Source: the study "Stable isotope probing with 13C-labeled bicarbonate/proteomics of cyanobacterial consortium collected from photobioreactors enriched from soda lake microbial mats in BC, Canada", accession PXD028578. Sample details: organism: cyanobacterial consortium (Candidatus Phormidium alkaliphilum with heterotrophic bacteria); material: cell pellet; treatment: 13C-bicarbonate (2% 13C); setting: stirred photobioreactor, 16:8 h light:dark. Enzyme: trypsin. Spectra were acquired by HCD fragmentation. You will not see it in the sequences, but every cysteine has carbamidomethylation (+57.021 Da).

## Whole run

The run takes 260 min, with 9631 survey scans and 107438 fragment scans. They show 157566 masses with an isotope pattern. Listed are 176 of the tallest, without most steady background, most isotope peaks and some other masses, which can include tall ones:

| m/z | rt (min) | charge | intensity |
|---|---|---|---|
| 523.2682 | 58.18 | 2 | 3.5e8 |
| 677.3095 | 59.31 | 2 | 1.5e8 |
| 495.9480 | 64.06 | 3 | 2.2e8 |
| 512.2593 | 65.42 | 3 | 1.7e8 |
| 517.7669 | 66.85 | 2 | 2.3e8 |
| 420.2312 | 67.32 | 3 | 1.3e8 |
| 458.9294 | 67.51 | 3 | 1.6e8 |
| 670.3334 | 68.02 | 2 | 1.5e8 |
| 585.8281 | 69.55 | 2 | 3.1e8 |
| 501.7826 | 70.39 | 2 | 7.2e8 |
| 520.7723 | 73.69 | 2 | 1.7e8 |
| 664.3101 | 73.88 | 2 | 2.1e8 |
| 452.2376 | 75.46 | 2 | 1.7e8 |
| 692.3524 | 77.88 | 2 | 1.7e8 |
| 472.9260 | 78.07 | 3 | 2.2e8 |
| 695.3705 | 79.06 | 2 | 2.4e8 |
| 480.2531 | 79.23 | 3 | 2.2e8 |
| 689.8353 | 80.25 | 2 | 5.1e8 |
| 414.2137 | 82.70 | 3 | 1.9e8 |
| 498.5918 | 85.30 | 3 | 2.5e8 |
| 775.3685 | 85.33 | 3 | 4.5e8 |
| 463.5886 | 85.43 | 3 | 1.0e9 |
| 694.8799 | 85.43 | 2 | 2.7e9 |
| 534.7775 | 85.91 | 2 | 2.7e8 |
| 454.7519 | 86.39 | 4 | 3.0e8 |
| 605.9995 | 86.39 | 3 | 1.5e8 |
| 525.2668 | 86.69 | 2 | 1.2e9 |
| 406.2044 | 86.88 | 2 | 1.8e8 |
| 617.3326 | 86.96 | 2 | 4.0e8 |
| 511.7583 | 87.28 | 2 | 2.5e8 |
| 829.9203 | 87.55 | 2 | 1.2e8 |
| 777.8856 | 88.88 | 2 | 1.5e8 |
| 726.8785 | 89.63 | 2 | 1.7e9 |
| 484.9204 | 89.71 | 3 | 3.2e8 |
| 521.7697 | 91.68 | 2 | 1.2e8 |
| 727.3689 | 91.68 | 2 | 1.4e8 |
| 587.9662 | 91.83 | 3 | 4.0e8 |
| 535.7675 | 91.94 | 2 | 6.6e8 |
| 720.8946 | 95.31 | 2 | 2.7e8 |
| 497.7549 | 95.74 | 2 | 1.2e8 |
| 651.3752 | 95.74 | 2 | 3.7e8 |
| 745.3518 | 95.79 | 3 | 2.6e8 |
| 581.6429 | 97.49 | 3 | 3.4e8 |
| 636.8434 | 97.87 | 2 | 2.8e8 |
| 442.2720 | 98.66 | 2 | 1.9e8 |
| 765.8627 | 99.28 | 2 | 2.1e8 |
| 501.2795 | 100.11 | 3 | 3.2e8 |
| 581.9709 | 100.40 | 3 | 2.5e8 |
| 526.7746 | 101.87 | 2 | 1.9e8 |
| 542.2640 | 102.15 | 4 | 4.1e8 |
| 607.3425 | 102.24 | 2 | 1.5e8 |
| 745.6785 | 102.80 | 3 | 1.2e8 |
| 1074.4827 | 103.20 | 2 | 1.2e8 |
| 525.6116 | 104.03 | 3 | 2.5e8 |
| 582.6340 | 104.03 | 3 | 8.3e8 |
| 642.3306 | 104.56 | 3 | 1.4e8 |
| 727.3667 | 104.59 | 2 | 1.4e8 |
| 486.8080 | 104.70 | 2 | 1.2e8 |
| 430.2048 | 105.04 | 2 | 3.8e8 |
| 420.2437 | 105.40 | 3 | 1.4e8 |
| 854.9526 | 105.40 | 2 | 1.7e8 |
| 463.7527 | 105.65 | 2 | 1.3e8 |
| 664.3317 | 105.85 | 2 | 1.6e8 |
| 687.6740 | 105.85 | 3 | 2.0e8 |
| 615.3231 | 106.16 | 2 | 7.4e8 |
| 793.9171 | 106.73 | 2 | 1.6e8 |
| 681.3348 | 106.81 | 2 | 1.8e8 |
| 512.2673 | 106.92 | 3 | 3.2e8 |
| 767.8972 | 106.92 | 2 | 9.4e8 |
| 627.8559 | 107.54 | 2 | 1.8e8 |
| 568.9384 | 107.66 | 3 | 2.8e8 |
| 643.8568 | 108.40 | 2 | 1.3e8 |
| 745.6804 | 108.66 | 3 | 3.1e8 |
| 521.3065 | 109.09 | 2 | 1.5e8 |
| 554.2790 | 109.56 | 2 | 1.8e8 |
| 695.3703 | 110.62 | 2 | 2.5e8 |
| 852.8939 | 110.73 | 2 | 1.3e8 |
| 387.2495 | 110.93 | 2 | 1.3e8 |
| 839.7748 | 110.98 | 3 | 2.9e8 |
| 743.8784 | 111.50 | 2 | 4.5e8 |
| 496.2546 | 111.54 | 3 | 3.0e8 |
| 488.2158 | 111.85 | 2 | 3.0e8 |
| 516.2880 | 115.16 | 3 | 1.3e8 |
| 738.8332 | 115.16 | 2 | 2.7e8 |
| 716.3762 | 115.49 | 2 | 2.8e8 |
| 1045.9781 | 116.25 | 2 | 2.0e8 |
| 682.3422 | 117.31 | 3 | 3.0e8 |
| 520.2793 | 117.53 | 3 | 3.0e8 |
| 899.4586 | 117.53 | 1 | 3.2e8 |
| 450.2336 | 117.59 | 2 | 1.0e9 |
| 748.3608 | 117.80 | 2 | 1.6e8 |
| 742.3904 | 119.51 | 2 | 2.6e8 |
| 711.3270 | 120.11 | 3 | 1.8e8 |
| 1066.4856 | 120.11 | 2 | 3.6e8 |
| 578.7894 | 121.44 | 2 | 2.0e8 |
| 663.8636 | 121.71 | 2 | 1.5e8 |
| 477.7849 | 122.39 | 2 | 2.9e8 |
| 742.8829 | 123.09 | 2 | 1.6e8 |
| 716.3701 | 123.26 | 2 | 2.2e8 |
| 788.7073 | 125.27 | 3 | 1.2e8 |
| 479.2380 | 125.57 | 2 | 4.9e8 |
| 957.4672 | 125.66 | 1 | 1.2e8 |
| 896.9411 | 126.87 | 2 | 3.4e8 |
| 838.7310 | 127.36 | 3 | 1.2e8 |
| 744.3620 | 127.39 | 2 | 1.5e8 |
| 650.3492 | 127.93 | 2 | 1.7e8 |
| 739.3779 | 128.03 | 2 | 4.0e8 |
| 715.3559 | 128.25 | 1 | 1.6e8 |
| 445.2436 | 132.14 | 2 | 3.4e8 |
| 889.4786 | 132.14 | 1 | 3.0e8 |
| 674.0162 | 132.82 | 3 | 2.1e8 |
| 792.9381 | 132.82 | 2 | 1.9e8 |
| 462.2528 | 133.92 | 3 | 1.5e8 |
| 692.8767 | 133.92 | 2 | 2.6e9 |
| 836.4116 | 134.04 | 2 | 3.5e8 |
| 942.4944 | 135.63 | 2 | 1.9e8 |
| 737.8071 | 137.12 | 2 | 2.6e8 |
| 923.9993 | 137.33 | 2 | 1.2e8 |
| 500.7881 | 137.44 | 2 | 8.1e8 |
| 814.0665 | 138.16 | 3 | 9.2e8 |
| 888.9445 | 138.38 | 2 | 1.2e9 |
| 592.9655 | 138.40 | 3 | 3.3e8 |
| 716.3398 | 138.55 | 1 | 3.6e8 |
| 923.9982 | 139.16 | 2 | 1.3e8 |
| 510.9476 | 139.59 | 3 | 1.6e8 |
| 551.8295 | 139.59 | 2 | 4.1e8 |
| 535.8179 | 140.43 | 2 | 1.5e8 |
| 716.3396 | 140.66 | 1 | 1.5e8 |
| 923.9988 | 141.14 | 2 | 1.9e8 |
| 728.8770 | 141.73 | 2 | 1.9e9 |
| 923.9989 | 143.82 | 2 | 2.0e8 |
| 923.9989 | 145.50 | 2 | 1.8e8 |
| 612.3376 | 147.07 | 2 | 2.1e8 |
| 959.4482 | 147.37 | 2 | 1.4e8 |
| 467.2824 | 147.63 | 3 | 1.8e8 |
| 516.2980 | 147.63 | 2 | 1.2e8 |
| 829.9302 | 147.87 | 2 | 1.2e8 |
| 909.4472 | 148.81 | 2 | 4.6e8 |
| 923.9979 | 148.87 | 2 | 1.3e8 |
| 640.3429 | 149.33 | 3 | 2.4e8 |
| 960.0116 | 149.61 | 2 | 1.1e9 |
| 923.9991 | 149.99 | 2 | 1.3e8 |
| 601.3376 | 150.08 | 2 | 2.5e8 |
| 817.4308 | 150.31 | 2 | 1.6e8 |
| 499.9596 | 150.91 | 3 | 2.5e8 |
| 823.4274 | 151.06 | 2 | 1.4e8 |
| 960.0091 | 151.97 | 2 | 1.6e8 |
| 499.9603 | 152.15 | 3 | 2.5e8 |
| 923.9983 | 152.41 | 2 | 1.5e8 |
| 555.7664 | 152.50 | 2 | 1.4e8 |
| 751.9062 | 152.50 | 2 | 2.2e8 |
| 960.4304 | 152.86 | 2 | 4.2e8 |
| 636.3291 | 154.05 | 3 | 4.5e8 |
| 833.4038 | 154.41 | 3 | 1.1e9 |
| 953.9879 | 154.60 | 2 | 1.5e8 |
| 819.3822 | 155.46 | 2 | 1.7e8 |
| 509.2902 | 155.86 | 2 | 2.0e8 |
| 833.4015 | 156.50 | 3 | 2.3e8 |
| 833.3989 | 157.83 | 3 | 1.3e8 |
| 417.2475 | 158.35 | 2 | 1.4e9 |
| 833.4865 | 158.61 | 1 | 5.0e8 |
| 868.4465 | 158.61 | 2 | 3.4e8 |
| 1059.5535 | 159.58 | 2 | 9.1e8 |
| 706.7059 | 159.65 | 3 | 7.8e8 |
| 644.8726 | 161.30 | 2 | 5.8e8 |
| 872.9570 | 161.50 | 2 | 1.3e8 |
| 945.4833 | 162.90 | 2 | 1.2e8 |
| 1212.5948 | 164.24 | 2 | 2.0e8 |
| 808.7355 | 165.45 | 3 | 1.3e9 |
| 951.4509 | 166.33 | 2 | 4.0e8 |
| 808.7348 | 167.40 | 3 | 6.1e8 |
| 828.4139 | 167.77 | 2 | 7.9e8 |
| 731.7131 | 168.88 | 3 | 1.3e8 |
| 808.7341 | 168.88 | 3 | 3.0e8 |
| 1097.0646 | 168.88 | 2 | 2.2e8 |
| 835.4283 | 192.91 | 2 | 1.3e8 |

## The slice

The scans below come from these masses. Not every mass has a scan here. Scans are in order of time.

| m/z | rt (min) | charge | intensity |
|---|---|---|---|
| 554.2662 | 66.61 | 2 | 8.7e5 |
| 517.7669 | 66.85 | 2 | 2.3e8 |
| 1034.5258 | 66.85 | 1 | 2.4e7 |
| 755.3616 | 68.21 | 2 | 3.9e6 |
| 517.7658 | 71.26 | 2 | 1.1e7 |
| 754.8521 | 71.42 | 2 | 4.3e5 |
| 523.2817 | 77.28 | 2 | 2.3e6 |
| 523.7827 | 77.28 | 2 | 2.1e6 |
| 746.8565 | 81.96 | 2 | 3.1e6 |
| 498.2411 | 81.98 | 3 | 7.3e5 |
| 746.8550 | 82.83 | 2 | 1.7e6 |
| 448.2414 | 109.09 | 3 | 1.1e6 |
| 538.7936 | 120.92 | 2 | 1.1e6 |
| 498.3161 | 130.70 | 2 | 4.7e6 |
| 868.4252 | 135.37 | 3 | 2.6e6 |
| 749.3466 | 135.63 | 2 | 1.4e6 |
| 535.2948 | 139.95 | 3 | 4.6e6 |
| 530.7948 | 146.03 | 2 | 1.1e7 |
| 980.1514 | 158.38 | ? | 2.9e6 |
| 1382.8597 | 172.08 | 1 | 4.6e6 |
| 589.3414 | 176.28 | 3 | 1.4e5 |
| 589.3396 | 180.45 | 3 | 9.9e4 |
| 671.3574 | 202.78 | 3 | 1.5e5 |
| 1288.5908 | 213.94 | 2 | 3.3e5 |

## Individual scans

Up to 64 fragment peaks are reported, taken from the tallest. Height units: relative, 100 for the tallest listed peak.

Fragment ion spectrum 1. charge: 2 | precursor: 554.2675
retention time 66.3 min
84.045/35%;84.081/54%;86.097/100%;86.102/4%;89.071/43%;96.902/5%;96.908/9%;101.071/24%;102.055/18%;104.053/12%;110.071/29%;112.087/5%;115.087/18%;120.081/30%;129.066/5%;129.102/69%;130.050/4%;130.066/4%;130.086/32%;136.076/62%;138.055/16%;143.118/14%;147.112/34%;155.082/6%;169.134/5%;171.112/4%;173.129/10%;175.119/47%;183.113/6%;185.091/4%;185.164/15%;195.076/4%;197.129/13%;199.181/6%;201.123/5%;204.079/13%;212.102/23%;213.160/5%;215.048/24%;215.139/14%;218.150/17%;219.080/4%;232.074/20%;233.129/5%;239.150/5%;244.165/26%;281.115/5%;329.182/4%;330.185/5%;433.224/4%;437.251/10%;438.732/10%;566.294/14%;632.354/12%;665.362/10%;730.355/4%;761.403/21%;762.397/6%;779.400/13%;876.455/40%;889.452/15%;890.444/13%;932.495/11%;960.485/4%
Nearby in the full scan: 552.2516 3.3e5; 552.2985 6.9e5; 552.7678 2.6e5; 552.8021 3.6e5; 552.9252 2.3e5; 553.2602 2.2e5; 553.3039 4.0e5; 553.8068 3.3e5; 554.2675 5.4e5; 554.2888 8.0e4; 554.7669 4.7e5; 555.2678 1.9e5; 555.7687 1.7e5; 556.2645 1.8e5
Rank 1: ACPNVEYVR, probability 99%
Peaks accounted for:
136.076 → imm. Y
175.119 → y1
876.455 → y7
84.045 → imm. E-18
232.074 → b2
102.055 → imm. E
566.294 → y4
204.079 → a2
779.400 → y6
437.251 → y3
665.362 → y5
438.732 → y7^2
112.087 → imm. R-17

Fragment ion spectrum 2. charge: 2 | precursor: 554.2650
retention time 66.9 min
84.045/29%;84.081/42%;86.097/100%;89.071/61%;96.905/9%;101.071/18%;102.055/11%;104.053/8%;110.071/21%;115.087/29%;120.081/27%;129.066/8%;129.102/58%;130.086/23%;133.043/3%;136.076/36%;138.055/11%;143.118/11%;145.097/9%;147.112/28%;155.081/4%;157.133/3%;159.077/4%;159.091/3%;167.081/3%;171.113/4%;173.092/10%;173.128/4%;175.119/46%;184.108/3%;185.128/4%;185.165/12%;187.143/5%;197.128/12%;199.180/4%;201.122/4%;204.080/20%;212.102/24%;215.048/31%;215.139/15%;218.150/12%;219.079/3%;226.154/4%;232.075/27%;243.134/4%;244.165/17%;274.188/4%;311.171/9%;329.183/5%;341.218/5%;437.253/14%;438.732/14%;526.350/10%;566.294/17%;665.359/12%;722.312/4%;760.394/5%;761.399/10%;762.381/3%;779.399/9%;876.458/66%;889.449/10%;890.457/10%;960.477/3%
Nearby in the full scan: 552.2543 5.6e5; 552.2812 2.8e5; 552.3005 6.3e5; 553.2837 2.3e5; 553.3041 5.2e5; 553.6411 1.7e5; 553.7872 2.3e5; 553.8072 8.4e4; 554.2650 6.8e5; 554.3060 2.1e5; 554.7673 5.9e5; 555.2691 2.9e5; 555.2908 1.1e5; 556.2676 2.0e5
Same precursor as scan 1. Shared peaks include that scan's b2, y1, y3, y4, y5, y6, y7 and y7^2.
Rank 1: ACPNVEYVR, probability 99%
Peaks accounted for:
876.458 → y7
175.119 → y1
136.076 → imm. Y
84.045 → imm. E-18
232.075 → b2
204.080 → a2
566.294 → y4
437.253 → y3
438.732 → y7^2
665.359 → y5
102.055 → imm. E
761.399 → y6-18
779.399 → y6
311.171 → int PNV
274.188 → y2
762.381 → y6-17
133.043 → imm. C(cam)

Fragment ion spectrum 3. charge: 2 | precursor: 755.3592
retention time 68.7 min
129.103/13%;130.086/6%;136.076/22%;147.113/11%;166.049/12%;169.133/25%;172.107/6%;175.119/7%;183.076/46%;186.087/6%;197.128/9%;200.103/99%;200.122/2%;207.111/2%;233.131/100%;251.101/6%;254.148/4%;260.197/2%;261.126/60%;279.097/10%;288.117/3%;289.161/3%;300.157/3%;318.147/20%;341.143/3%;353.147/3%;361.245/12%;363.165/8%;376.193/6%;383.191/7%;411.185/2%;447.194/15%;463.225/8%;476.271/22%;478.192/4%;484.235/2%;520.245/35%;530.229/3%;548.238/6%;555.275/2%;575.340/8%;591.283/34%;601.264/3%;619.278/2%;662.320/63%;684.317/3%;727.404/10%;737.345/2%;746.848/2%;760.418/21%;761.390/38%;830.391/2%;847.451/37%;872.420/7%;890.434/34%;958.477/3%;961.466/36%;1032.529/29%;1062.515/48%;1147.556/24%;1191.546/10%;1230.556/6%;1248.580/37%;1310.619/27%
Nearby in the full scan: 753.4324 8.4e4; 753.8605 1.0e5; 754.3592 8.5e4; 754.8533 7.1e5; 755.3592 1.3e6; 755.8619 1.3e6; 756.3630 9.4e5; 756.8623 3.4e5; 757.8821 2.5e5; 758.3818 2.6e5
Rank 1: M[Oxidation]LGETAEVAAGSSGGR selected as M+1, probability 99%
Peaks accounted for:
233.131 → a2
200.103 → int AAG
662.320 → y8
261.126 → b2
1062.515 → y12
761.390 → y9
1248.580 → y14
961.466 → y11
520.245 → y6
890.434 → y10
591.283 → y7
318.147 → b3
447.194 → b4
197.128 → b2-64
463.225 → y5
175.119 → y1
872.420 → y10-18
383.191 → b4-64
548.238 → b5
376.193 → y4
254.148 → b3-64
684.317 → b7-64
530.229 → b5-18
288.117 → int GET
601.264 → b6-18
300.157 → int LGE
289.161 → y3
555.275 → b6-64
619.278 → b6

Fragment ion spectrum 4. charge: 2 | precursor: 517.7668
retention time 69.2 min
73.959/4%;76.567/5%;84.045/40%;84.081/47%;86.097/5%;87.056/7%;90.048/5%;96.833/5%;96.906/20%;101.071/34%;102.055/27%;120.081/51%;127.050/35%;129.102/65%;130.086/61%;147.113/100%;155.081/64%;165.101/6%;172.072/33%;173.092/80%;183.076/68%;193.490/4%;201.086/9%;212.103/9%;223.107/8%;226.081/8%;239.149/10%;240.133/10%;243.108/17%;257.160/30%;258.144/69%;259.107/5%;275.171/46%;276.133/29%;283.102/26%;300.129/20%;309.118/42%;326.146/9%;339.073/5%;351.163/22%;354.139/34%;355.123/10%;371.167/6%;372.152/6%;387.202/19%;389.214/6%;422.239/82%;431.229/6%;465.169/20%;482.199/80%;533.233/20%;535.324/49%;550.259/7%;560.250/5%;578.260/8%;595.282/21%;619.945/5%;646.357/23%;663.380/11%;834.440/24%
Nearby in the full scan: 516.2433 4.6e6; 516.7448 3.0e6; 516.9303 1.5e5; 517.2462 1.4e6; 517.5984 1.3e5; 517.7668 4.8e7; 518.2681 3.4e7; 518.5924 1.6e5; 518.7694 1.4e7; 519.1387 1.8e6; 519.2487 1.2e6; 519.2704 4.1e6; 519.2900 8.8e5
Rank 1: EAGNQLFQK, probability 99%
Peaks accounted for:
147.113 → y1
422.239 → y3
173.092 → a2
482.199 → b5-18
258.144 → y2-17
183.076 → b2-18
129.102 → y1-18
130.086 → y1-17
120.081 → imm. F
535.324 → y4
84.081 → imm. K-17
275.171 → y2
84.045 → imm. E-18
101.071 → imm. Q
354.139 → b4-18
172.072 → int GN
257.160 → y2-18
276.133 → int FQ
102.055 → a1
834.440 → y7
646.357 → y5-17
595.282 → b6-18
300.129 → int GNQ
243.108 → int NQ
663.380 → y5
355.123 → b4-17
201.086 → b2
87.056 → imm. N
372.152 → b4
389.214 → y6^2
371.167 → int AGNQ
86.097 → imm. L/I

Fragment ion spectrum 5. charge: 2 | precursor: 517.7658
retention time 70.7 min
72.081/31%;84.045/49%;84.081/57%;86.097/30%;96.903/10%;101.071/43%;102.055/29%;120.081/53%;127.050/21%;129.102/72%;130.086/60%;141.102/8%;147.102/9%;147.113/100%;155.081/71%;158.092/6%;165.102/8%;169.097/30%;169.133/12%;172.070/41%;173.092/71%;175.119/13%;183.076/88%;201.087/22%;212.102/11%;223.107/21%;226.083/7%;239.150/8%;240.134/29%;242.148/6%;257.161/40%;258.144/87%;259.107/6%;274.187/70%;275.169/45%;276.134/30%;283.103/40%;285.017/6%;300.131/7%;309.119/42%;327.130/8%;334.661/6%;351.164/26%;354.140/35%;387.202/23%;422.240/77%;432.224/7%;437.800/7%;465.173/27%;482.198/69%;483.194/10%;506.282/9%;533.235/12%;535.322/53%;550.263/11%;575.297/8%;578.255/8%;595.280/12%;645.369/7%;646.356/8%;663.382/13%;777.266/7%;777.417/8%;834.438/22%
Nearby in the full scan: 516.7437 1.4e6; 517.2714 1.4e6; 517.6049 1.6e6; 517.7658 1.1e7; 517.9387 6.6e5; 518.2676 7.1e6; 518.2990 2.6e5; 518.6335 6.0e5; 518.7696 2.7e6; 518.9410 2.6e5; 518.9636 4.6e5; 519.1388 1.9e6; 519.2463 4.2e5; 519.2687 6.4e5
The same precursor as scan 4, but 2 min later. Recurring here: scan 4's b2, y1, y2, y3, y4, y5 and y7.
Rank 1: EAGNQLFQK, probability 99%
Peaks accounted for:
147.113 → y1
183.076 → b2-18
258.144 → y2-17
422.240 → y3
129.102 → y1-18
173.092 → a2
482.198 → b5-18
130.086 → y1-17
84.081 → imm. K-17
535.322 → y4
120.081 → imm. F
84.045 → imm. E-18
275.169 → y2
101.071 → imm. Q
172.070 → int GN
257.161 → y2-18
354.140 → b4-18
276.134 → int FQ
86.097 → imm. L/I
102.055 → a1
834.438 → y7
201.087 → b2
663.382 → y5
595.280 → b6-18
777.417 → y6
646.356 → y5-17
300.131 → int GNQ
242.148 → int QL

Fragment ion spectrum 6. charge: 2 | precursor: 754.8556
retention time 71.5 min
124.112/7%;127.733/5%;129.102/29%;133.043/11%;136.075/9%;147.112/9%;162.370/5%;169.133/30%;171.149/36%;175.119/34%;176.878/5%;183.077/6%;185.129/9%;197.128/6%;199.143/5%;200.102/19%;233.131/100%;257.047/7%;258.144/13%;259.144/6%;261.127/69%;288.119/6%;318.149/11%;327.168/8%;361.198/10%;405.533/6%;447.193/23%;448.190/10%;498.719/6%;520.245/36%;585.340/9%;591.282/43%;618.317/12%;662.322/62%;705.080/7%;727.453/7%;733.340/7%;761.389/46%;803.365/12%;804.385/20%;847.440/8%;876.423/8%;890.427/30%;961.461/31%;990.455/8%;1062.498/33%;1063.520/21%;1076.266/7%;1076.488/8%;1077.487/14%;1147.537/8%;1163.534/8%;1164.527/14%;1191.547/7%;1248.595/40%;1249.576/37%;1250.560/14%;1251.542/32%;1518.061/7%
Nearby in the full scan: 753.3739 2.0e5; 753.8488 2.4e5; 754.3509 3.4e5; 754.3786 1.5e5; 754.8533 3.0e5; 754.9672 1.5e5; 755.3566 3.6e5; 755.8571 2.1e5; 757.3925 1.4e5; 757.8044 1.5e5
Rank 1: M[Oxidation]LGETAEVAAGSSGGR, probability 99%
Peaks accounted for:
233.131 → a2
261.127 → b2
662.322 → y8
761.389 → y9
591.282 → y7
1248.595 → y14
520.245 → y6
175.119 → y1
1062.498 → y12
961.461 → y11
890.427 → y10
447.193 → b4
200.102 → int AAG
318.149 → b3
1191.547 → y13
197.128 → b2-64
288.119 → int GET

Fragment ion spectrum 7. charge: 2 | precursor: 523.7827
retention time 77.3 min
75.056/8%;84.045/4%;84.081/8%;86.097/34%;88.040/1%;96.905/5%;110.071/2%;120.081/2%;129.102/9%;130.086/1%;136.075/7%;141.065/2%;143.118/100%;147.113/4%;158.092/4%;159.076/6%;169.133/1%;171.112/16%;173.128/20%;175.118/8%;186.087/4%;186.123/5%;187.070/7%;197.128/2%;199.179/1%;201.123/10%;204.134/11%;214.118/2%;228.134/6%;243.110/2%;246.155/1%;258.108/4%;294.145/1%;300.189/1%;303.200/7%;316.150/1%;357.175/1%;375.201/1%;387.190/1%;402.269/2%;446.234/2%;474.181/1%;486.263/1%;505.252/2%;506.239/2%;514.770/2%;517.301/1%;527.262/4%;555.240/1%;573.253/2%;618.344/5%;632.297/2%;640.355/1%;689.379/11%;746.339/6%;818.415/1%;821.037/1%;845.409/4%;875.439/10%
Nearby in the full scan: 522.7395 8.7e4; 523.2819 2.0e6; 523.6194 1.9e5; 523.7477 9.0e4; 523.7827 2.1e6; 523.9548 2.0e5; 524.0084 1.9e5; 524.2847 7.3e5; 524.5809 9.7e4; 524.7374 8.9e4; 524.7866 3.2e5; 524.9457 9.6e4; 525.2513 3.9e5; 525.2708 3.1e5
Rank 1: GIGEATDVVGK selected as M+1, probability 99%
Peaks accounted for:
143.118 → a2
86.097 → imm. L/I
171.112 → b2
204.134 → y2
689.379 → y7
875.439 → y9
129.102 → y1-18
84.081 → imm. K-17
187.070 → int GE
303.200 → y3
159.076 → int GE-28
228.134 → b3
618.344 → y6
186.123 → y2-18
84.045 → imm. E-18
147.113 → y1
258.108 → int GEA
402.269 → y4
514.770 → precursor-17^2
88.040 → imm. D
517.301 → y5
486.263 → y10-17^2
130.086 → y1-17
316.150 → int TDV
818.415 → y8
357.175 → b4

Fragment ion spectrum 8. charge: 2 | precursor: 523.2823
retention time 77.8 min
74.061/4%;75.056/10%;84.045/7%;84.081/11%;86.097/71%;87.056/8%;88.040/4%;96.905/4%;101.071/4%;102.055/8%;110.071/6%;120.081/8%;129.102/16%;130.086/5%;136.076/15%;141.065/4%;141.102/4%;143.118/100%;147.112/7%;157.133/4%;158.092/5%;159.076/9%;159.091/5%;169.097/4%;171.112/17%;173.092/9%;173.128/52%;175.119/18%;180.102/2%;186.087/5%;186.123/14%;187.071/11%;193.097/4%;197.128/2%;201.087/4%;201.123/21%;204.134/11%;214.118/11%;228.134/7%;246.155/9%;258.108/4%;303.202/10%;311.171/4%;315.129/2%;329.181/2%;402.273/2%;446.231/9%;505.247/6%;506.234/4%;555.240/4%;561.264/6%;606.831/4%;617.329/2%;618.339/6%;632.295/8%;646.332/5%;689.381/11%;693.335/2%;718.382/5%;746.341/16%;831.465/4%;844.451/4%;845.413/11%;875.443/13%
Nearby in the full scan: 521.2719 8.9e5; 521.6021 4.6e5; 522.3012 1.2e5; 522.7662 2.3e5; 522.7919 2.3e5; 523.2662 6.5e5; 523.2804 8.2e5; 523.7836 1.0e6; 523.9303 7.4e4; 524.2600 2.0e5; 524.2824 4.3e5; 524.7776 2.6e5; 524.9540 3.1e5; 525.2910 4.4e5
Rank 1: GIGEATDVVGK, probability 99%
Peaks accounted for:
143.118 → a2
86.097 → imm. L/I
171.112 → b2
129.102 → y1-18
186.123 → y2-18
875.443 → y9
204.134 → y2
84.081 → imm. K-17
689.381 → y7
303.202 → y3
102.055 → imm. E
84.045 → imm. E-18
228.134 → b3
147.112 → y1
618.339 → y6
130.086 → y1-17
258.108 → int GEA
74.061 → imm. T
88.040 → imm. D
402.273 → y4
Likely co-fragmented peptide: SIVNADAEAR, 2+, precursor 523.26. Ions: y1 175.119, b2 201.123, y2 246.155, y4 446.231, y5 561.264, y6 632.295, y7 746.341, y8 845.413

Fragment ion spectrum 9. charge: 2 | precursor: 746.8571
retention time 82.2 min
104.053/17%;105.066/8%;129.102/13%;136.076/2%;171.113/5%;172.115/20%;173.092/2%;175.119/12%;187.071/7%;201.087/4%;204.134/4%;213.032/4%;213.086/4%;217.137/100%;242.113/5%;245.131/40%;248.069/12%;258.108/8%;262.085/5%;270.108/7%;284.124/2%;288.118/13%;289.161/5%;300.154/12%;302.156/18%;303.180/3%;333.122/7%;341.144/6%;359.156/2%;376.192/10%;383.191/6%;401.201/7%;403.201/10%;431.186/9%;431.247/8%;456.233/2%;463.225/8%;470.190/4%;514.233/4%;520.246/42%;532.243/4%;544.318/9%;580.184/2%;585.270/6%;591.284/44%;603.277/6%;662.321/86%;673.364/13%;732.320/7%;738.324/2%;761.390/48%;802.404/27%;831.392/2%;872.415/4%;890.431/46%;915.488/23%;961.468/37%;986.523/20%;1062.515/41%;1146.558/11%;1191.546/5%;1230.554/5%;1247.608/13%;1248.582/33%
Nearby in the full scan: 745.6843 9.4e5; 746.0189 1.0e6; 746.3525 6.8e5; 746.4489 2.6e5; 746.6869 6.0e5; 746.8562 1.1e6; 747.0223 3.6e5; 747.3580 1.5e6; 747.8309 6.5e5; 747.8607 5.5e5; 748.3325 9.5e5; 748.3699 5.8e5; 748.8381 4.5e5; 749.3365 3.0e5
Against scan 6, this peptide measures about 16.00 Da lighter. Recurring here: scan 6's y6, y7, y8, y9, y10, y11, y12 and y14. Shifted by that mass: scan 6's b2 to 245.131, b3 to 302.156.
Rank 1: MLGETAEVAAGSSGGR, probability 99%
Peaks accounted for:
217.137 → a2
662.321 → y8
761.390 → y9
890.431 → y10
591.284 → y7
520.246 → y6
1062.515 → y12
245.131 → b2
961.468 → y11
1248.582 → y14
302.156 → b3
104.053 → imm. M
288.118 → int GET
300.154 → int LGE
175.119 → y1
376.192 → y4
463.225 → y5
187.071 → int GE
270.108 → int GET-18
732.320 → b7
401.201 → int LGET
585.270 → b6-18
603.277 → b6
171.113 → int LG
289.161 → y3
201.087 → int AE
514.233 → b5-18
532.243 → b5
872.415 → y10-18
173.092 → int TA
359.156 → int GETA
831.392 → b8

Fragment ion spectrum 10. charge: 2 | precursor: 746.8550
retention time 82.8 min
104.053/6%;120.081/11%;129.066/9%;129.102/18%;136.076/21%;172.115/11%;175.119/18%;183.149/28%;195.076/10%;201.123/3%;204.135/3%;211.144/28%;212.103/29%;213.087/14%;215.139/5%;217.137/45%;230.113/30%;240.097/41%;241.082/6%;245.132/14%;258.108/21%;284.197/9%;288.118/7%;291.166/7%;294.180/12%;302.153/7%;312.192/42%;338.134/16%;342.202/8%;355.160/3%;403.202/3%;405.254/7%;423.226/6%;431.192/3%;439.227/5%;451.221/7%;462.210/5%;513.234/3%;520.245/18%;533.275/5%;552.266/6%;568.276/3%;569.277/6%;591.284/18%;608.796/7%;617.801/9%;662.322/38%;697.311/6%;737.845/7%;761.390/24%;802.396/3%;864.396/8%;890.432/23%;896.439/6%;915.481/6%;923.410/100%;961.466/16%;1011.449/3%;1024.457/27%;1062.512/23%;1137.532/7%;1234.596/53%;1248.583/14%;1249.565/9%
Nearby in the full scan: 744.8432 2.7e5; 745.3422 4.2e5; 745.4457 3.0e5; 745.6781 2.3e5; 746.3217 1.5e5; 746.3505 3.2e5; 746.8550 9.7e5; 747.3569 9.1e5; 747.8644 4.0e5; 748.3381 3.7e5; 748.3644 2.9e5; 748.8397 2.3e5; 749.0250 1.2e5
Same precursor as scan 9. The peaks in common include scan 9's y6, y7, y8, y9, y10, y11, y12 and y14.
Rank 1: MLGETAEVAAGSSGGR, probability 99%
Peaks accounted for:
217.137 → a2
662.322 → y8
761.390 → y9
1062.512 → y12
890.432 → y10
591.284 → y7
520.245 → y6
175.119 → y1
961.466 → y11
1248.583 → y14
245.132 → b2
302.153 → b3
737.845 → precursor-18^2
288.118 → int GET
104.053 → imm. M
403.202 → a4
431.192 → b4

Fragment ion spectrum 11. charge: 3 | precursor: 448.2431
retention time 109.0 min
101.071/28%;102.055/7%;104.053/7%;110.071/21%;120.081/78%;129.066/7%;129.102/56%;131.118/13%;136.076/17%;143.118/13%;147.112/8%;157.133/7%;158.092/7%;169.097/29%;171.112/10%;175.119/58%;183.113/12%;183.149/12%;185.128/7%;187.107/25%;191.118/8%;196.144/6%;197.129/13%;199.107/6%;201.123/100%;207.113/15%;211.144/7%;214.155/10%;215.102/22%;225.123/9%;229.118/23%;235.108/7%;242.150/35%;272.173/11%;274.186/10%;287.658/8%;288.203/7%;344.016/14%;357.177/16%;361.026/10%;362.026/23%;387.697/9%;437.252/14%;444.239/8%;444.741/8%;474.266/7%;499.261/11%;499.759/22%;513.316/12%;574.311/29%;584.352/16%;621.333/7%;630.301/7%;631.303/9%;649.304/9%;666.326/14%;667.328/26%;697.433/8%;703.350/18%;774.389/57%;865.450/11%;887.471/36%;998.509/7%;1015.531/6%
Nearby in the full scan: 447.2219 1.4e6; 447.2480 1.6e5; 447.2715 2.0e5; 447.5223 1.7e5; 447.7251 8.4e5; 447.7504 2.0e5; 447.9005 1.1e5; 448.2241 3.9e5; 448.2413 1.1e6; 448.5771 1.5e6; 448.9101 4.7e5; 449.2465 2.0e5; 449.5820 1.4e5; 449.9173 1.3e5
Rank 1: VDLQIAEHYVR, probability 99%
Peaks accounted for:
175.119 → y1
774.389 → y6
887.471 → y7
574.311 → y4
101.071 → imm. Q
187.107 → a2
499.759 → y8-17^2
215.102 → b2
110.071 → imm. H
703.350 → y5
136.076 → imm. Y
357.177 → int DLQ
437.252 → y3
499.261 → y8-18^2
274.186 → y2
387.697 → y6^2
444.741 → y7^2+i
444.239 → y7^2
287.658 → y4^2
102.055 → imm. E
998.509 → y8-17
158.092 → y1-17
1015.531 → y8

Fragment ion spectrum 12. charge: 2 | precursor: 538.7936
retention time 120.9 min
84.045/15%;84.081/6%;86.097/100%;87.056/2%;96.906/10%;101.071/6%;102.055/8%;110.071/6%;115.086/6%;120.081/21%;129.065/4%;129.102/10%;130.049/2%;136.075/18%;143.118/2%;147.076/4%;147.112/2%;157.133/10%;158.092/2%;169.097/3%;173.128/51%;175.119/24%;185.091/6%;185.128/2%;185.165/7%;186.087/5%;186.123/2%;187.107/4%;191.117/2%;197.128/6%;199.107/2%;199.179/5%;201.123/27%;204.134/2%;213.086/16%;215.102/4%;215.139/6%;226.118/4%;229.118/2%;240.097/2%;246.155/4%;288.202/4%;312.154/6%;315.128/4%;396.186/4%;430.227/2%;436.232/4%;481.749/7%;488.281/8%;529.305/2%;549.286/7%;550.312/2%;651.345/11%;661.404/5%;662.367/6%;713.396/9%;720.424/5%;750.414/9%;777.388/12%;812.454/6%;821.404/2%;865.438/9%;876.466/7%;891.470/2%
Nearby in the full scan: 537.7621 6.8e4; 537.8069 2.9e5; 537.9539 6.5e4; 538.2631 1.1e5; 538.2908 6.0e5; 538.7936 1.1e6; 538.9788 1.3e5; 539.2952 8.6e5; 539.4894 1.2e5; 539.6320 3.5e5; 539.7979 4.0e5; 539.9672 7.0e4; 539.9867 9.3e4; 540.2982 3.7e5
Rank 1: SLVDLNM[Oxidation]IR, probability 99%
Peaks accounted for:
86.097 → imm. L/I
173.128 → a2
201.123 → b2
175.119 → y1
777.388 → y6
713.396 → y6-64
876.466 → y7
549.286 → y4
662.367 → y5
187.107 → int VD-28
215.102 → int VD
288.202 → y2
87.056 → imm. N
158.092 → y1-17
229.118 → int DL
430.227 → y7-17^2
Likely co-fragmented peptide: IPDVYALER, 2+, precursor 538.29. Ions: y4 488.281, y5 651.345, y6 750.414, y7 865.438

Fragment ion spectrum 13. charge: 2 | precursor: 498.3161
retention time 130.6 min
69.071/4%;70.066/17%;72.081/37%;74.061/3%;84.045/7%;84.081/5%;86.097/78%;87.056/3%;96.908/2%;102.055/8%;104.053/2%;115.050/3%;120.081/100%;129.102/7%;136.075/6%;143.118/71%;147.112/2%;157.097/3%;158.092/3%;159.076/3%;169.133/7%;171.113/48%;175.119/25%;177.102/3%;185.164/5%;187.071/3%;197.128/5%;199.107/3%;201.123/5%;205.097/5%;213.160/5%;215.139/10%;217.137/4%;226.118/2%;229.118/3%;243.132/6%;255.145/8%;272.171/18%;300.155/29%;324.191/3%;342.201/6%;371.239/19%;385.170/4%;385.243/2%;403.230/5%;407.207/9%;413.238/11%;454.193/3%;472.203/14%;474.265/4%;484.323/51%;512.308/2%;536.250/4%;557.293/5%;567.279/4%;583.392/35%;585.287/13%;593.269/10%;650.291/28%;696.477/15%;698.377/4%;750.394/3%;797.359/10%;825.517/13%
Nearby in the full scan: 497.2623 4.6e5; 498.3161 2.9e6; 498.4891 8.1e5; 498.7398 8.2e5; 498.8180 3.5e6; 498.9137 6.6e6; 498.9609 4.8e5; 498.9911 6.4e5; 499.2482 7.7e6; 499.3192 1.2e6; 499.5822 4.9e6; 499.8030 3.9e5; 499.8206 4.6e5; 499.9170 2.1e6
Rank 1: AVELVIVPR, probability 99%
Peaks accounted for:
86.097 → imm. L/I
143.118 → a2
484.323 → y4
171.113 → b2
72.081 → imm. V
583.392 → y5
300.155 → b3
175.119 → y1
371.239 → y3
272.171 → y2
70.066 → imm. P
696.477 → y6
825.517 → y7
413.238 → b4
215.139 → int EL-28
102.055 → imm. E
255.145 → y2-17
169.133 → int VP-28
84.045 → imm. E-18
243.132 → int EL
342.201 → int VEL
201.123 → int VE-28
185.164 → int LV-28
197.128 → int VP
213.160 → int LV
324.191 → int VEL-18
229.118 → int VE
158.092 → y1-17
512.308 → b5
385.243 → a4
Likely co-fragmented peptide: SPTGEIIFGGETMR, 3+, precursor 498.91. Ions: y3 407.207, b5 472.203, y4 536.250, b6 585.287, y5 593.269, y6 650.291, y7 797.359

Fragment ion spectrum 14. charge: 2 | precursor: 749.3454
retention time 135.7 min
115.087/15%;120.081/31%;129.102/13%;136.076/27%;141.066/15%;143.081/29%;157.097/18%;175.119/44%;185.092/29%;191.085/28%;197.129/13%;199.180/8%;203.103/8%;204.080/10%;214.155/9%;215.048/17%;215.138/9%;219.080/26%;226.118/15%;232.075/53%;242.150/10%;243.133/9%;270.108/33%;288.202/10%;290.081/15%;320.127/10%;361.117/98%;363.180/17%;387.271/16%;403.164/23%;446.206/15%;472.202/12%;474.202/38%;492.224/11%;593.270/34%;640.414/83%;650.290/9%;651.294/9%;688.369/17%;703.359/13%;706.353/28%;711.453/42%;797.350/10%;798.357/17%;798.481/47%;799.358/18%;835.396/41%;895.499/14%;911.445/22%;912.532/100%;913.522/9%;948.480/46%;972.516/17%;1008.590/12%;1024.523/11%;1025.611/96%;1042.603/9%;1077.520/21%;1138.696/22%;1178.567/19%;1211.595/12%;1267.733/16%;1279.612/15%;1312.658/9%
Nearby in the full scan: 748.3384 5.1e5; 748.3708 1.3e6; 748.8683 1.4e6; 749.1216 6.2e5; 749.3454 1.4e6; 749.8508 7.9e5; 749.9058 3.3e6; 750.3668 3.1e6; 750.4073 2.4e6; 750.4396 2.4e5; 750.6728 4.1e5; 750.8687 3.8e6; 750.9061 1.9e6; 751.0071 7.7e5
Rank 1: SMTTELEITEGMR, probability 90%
Peaks accounted for:
948.480 → y8
175.119 → y1
835.396 → y7
593.270 → y5
191.085 → a2
706.353 → y6
219.080 → b2
403.164 → b4-18
1077.520 → y9
1178.567 → y10
363.180 → y3
1279.612 → y11
492.224 → y4
320.127 → b3

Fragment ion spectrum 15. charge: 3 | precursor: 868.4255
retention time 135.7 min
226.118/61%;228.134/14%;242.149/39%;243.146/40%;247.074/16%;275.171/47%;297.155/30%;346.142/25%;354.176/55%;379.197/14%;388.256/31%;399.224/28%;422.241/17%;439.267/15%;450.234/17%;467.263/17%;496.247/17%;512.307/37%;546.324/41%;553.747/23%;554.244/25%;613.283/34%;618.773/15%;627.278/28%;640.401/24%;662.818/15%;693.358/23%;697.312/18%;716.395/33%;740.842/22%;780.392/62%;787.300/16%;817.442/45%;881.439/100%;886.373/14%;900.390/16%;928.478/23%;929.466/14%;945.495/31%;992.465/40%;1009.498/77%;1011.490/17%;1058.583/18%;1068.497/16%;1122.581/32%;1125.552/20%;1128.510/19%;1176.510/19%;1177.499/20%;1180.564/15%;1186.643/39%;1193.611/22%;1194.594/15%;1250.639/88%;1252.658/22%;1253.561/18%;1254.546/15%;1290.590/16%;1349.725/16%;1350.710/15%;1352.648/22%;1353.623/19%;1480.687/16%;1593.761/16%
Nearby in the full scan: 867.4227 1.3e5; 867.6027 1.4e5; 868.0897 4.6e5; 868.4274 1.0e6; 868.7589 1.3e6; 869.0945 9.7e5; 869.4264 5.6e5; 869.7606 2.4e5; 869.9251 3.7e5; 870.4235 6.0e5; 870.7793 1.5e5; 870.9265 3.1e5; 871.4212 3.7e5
Rank 1: GPAQLDDGTHNFLGALQ[Deamidated]TSMGTLGAK selected as M+2, probability 70%; GPAQLDDGTHNFLGALQTSMGTLGAK selected as M+3, probability 10%; GPAQLDDGTHN[Deamidated]FLGALQTSMGTLGAK selected as M+2, probability 5%
The extra dalton could be deamidation or an isotope peak.
Peaks accounted for (best match):
226.118 → b3
354.176 → b4
275.171 → y3
546.324 → y6
242.149 → int LGA
388.256 → y4
297.155 → int PAQ
627.278 → b12^2
554.244 → b11^2+i
553.747 → b11^2
1253.561 → b12
697.312 → b7
467.263 → b5
450.234 → b5-17
618.773 → b12-17^2
439.267 → a5

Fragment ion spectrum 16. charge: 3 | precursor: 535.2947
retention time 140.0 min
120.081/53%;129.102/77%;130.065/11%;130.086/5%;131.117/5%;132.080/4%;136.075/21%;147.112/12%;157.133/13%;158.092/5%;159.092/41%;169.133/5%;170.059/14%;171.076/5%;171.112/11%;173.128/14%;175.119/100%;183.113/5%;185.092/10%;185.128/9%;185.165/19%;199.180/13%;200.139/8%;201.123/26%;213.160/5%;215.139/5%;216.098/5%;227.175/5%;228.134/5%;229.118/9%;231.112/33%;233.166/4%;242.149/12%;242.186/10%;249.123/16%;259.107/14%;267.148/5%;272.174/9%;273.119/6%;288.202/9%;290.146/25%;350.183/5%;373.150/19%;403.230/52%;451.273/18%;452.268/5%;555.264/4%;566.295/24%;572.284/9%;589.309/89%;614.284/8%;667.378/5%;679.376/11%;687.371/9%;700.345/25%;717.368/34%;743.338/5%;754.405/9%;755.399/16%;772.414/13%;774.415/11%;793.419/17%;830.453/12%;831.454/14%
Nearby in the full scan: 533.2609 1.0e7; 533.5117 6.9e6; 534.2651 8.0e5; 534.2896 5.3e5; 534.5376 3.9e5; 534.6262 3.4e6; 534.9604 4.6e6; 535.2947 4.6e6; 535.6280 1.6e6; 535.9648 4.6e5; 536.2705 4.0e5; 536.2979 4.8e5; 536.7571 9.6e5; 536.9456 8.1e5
Rank 1: LKLDNTSLQWLDR selected as M+2, probability 98%
Peaks accounted for:
175.119 → y1
589.309 → y4
403.230 → y3
159.092 → imm. W
717.368 → y5
201.123 → int SL
700.345 → y5-17
290.146 → y2
755.399 → b7-17
173.128 → int SL-28
831.454 → y6+i
772.414 → b7
830.453 → y6
242.149 → int LQ
242.186 → b2
754.405 → b7-18
229.118 → int LD
572.284 → y4-17
273.119 → y2-17
169.133 → b3-18^2
350.183 → y5-18^2
158.092 → y1-17
183.113 → int SL-18
667.378 → b6-18
216.098 → int NT

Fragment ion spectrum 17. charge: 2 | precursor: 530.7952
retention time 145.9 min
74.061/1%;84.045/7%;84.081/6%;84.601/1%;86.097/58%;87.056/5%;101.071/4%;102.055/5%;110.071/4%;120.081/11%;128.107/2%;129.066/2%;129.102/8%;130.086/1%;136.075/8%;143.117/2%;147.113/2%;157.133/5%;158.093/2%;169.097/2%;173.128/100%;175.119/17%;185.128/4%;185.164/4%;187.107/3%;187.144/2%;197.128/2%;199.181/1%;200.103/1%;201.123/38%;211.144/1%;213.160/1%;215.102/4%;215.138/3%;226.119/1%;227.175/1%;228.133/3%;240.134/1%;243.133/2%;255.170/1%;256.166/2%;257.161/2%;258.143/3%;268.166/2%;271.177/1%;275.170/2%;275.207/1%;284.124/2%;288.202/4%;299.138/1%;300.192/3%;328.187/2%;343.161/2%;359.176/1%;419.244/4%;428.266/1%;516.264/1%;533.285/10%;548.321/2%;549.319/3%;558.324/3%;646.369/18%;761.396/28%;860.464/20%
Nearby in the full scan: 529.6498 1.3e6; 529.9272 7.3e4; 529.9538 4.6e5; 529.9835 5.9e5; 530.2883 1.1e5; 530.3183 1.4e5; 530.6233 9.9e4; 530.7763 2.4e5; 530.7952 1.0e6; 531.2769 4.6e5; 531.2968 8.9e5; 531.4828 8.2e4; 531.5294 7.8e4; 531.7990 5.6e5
Against scan 12, the neutral mass is about 16.00 Da lighter. Shared peaks include scan 12's b2, y1 and y2. Moved by the same mass: scan 12's y4 to 533.285, y5 to 646.369, y6 to 761.396, y7 to 860.464.
Rank 1: SLVDLNMIR, probability 99%
Peaks accounted for:
173.128 → a2
86.097 → imm. L/I
201.123 → b2
761.396 → y6
860.464 → y7
646.369 → y5
175.119 → y1
533.285 → y4
87.056 → imm. N
185.164 → int LV-28
419.244 → y3
288.202 → y2
215.102 → int VD
228.133 → int LN
187.107 → int VD-28
300.192 → b3
343.161 → int DLN
158.093 → y1-17
328.187 → int LVD
516.264 → y4-17
271.177 → y2-17
213.160 → int LV
359.176 → int LNM

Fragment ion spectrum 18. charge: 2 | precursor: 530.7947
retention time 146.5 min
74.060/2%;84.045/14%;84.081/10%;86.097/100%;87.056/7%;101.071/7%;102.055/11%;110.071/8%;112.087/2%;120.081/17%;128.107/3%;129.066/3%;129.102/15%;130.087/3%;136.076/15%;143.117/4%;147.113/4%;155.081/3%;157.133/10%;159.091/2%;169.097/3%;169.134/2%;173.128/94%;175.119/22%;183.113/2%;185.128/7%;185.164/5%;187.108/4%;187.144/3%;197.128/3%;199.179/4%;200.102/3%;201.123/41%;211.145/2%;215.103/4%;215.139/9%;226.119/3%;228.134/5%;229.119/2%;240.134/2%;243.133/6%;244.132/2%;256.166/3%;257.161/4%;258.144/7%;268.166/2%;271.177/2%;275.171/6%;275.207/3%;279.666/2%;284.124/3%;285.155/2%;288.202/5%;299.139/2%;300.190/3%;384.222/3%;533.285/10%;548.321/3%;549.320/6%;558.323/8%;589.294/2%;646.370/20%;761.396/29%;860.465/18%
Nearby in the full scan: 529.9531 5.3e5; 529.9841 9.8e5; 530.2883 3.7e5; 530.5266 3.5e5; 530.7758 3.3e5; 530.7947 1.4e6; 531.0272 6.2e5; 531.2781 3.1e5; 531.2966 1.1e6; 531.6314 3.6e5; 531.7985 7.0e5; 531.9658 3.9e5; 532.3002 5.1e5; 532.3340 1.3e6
Same precursor as scan 17. Recurring here: that scan's b2, b3, y1, y2, y4, y5, y6 and y7.
Rank 1: SLVDLNMIR, probability 99%
Peaks accounted for:
86.097 → imm. L/I
173.128 → a2
201.123 → b2
761.396 → y6
175.119 → y1
646.370 → y5
860.465 → y7
533.285 → y4
87.056 → imm. N
228.134 → int LN
288.202 → y2
215.103 → int VD
187.108 → int VD-28
300.190 → b3
229.119 → int DL
271.177 → y2-17
112.087 → imm. R-17
183.113 → b2-18

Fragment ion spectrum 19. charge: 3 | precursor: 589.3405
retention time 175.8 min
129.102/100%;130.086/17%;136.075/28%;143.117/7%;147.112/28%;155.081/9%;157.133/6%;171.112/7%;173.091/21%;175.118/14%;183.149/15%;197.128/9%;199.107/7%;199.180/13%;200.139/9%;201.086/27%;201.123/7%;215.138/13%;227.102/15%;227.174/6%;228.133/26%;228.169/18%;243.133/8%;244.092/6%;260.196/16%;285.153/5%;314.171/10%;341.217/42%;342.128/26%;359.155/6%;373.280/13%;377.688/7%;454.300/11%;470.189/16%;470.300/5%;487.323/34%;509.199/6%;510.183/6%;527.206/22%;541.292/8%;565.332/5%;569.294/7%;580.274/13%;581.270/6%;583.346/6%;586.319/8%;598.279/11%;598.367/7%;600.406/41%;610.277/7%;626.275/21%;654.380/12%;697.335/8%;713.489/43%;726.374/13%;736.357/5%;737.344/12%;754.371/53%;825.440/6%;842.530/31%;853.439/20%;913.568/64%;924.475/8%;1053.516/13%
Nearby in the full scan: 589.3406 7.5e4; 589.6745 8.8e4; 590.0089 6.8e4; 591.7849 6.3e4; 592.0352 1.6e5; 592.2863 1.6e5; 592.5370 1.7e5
Rank 1: KVPEDQGVAELINLIK, probability 99%
Peaks accounted for:
129.102 → y1-18
913.568 → y8
754.371 → b7
713.489 → y6
341.217 → int LIN
600.406 → y5
487.323 → y4
842.530 → y7
147.112 → y1
201.086 → int AE
342.128 → int PED
228.133 → int IN
527.206 → int PEDQG
626.275 → int PEDQGV
173.091 → int AE-28
853.439 → b8
228.169 → b2
130.086 → y1-17
470.189 → int PEDQ
260.196 → y2
227.102 → int PE
199.180 → int LI-28
1053.516 → b10
726.374 → a7
215.138 → int EL-28
373.280 → y3
737.344 → b7-17
454.300 → int LINL
314.171 → int AEL
200.139 → int IN-28
197.128 → int VP
243.133 → int EL
541.292 → a5
924.475 → b9
569.294 → b5
143.117 → int VA-28
377.688 → b7^2
199.107 → int PE-28
171.112 → int VA
244.092 → int DQ
825.440 → a8
227.174 → int LI
736.357 → b7-18
470.300 → y4-17
285.153 → b5^2

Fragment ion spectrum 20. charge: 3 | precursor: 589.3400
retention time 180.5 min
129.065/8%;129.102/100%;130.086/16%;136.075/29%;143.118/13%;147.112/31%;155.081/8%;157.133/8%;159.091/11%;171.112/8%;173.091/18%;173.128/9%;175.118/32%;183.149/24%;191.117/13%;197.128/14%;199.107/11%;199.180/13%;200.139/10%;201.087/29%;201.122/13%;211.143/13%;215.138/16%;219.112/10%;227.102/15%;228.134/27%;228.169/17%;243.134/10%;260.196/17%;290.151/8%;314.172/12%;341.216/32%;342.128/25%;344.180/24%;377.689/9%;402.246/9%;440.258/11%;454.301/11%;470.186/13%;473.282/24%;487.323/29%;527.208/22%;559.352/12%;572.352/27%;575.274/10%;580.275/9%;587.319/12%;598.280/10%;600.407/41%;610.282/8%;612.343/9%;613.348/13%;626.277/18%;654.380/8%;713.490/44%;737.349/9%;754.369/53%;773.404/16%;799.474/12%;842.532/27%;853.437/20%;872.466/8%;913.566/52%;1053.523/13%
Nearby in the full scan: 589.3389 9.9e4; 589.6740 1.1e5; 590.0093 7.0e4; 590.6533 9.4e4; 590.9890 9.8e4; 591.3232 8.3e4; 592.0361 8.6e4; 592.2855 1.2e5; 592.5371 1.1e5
The same precursor as scan 19, but 5 min later. Shared peaks include that scan's b10, y1, y2, y4, y5, y6, y7 and y8.
Rank 1: KVPEDQGVAELINLIK, probability 99%
Peaks accounted for:
129.102 → y1-18
754.369 → b7
913.566 → y8
713.490 → y6
600.407 → y5
341.216 → int LIN
147.112 → y1
487.323 → y4
842.532 → y7
228.134 → int GVA
342.128 → int PED
527.208 → int PEDQG
853.437 → b8
626.277 → int PEDQGV
260.196 → y2
228.169 → b2
130.086 → y1-17
470.186 → int PEDQ
211.143 → b2-17
1053.523 → b10
314.172 → int AEL
454.301 → int LINL
377.689 → b7^2
737.349 → b7-17

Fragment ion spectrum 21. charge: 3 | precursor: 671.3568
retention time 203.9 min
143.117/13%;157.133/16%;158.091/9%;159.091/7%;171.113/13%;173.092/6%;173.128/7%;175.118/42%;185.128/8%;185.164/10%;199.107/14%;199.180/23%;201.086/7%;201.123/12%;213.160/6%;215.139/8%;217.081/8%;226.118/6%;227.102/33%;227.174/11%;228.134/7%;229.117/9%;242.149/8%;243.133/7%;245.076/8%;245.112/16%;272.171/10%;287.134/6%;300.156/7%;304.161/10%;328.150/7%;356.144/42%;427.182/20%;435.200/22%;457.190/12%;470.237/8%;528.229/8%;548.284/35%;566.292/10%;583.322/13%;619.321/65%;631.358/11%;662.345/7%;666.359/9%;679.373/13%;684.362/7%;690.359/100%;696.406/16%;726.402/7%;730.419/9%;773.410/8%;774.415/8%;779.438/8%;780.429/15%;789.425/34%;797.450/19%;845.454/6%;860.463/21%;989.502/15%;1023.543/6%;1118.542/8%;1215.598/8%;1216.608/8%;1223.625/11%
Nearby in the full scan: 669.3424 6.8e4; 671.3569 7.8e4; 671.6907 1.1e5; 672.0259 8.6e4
Rank 1: LLNNQITPEEAVAALMER, probability 99%
Peaks accounted for:
690.359 → y6
619.321 → y5
175.118 → y1
356.144 → int PEE
548.284 → y4
789.425 → y7
227.102 → int PE
199.180 → a2
435.200 → y3
860.463 → y8
427.182 → int PEEA
797.450 → b7
696.406 → b6
157.133 → int AL-28
780.429 → b7-17
989.502 → y9
199.107 → int TP
679.373 → b6-17
583.322 → b5
143.117 → int AV-28
171.113 → int AV
457.190 → int TPEE
227.174 → b2
1223.625 → b11
566.292 → b5-17
304.161 → y2
158.091 → y1-17
779.438 → b7-18
185.128 → int AL
1118.542 → y10
242.149 → int QI
215.139 → int IT
470.237 → int LNNQ
1216.608 → y11+i
1215.598 → y11
201.086 → int EA
328.150 → int TPE
300.156 → int EAV
228.134 → int LN
1023.543 → b9
287.134 → y2-17
173.092 → int EA-28

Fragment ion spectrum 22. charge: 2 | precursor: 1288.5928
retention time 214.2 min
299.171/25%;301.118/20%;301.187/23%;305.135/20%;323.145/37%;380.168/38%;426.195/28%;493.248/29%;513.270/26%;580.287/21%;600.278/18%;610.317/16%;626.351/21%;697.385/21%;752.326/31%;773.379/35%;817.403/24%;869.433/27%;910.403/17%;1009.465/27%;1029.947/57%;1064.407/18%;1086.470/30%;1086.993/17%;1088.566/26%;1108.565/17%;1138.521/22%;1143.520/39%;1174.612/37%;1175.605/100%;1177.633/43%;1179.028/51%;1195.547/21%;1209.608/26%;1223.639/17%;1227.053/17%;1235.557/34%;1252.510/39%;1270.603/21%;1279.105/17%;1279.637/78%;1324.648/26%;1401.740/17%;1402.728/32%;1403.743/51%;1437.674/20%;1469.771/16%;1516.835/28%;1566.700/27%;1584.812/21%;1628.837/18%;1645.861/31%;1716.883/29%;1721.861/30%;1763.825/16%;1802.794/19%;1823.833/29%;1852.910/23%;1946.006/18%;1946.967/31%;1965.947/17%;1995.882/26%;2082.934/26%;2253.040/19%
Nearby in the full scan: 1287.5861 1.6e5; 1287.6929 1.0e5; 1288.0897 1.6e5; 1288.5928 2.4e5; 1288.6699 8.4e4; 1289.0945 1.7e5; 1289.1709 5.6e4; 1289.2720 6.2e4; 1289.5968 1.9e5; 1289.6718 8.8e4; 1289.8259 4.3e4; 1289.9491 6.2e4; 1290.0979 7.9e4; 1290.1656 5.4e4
Rank 1: EAALQIAGDPSGITPGDCSSLMSEIG, probability 60%; something else, probability 40%
Peaks accounted for:
1403.743 → b15-18
1252.510 → y12
1823.833 → b19-17
869.433 → b9
513.270 → b5
1324.648 → b14
697.385 → b7
626.351 → b6
1223.639 → b13

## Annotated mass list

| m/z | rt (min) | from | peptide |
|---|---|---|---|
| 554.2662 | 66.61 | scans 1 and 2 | ACPNVEYVR |
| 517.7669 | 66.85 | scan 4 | EAGNQLFQK |
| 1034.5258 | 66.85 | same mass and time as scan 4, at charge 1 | EAGNQLFQK |
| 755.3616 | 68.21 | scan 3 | M[Oxidation]LGETAEVAAGSSGGR selected as M+1 |
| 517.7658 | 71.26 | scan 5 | EAGNQLFQK |
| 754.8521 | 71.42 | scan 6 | M[Oxidation]LGETAEVAAGSSGGR |
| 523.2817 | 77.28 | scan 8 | GIGEATDVVGK |
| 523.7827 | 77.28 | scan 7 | GIGEATDVVGK selected as M+1 |
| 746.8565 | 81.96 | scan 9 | MLGETAEVAAGSSGGR |
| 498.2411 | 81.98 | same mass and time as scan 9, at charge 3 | MLGETAEVAAGSSGGR |
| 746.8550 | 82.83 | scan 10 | MLGETAEVAAGSSGGR |
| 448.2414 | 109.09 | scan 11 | VDLQIAEHYVR |
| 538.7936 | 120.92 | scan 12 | SLVDLNM[Oxidation]IR |
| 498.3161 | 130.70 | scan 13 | AVELVIVPR |
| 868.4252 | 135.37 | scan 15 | GPAQLDDGTHNFLGALQ[Deamidated]TSMGTLGAK selected as M+2 (uncertain) |
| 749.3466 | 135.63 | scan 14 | SMTTELEITEGMR |
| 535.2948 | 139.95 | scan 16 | LKLDNTSLQWLDR selected as M+2 |
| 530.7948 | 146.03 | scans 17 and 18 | SLVDLNMIR |
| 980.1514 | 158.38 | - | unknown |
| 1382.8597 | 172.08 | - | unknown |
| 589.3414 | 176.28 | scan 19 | KVPEDQGVAELINLIK |
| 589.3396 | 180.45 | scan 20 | KVPEDQGVAELINLIK |
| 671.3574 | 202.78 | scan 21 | LLNNQITPEEAVAALMER |
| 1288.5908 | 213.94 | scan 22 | EAALQIAGDPSGITPGDCSSLMSEIG (uncertain) |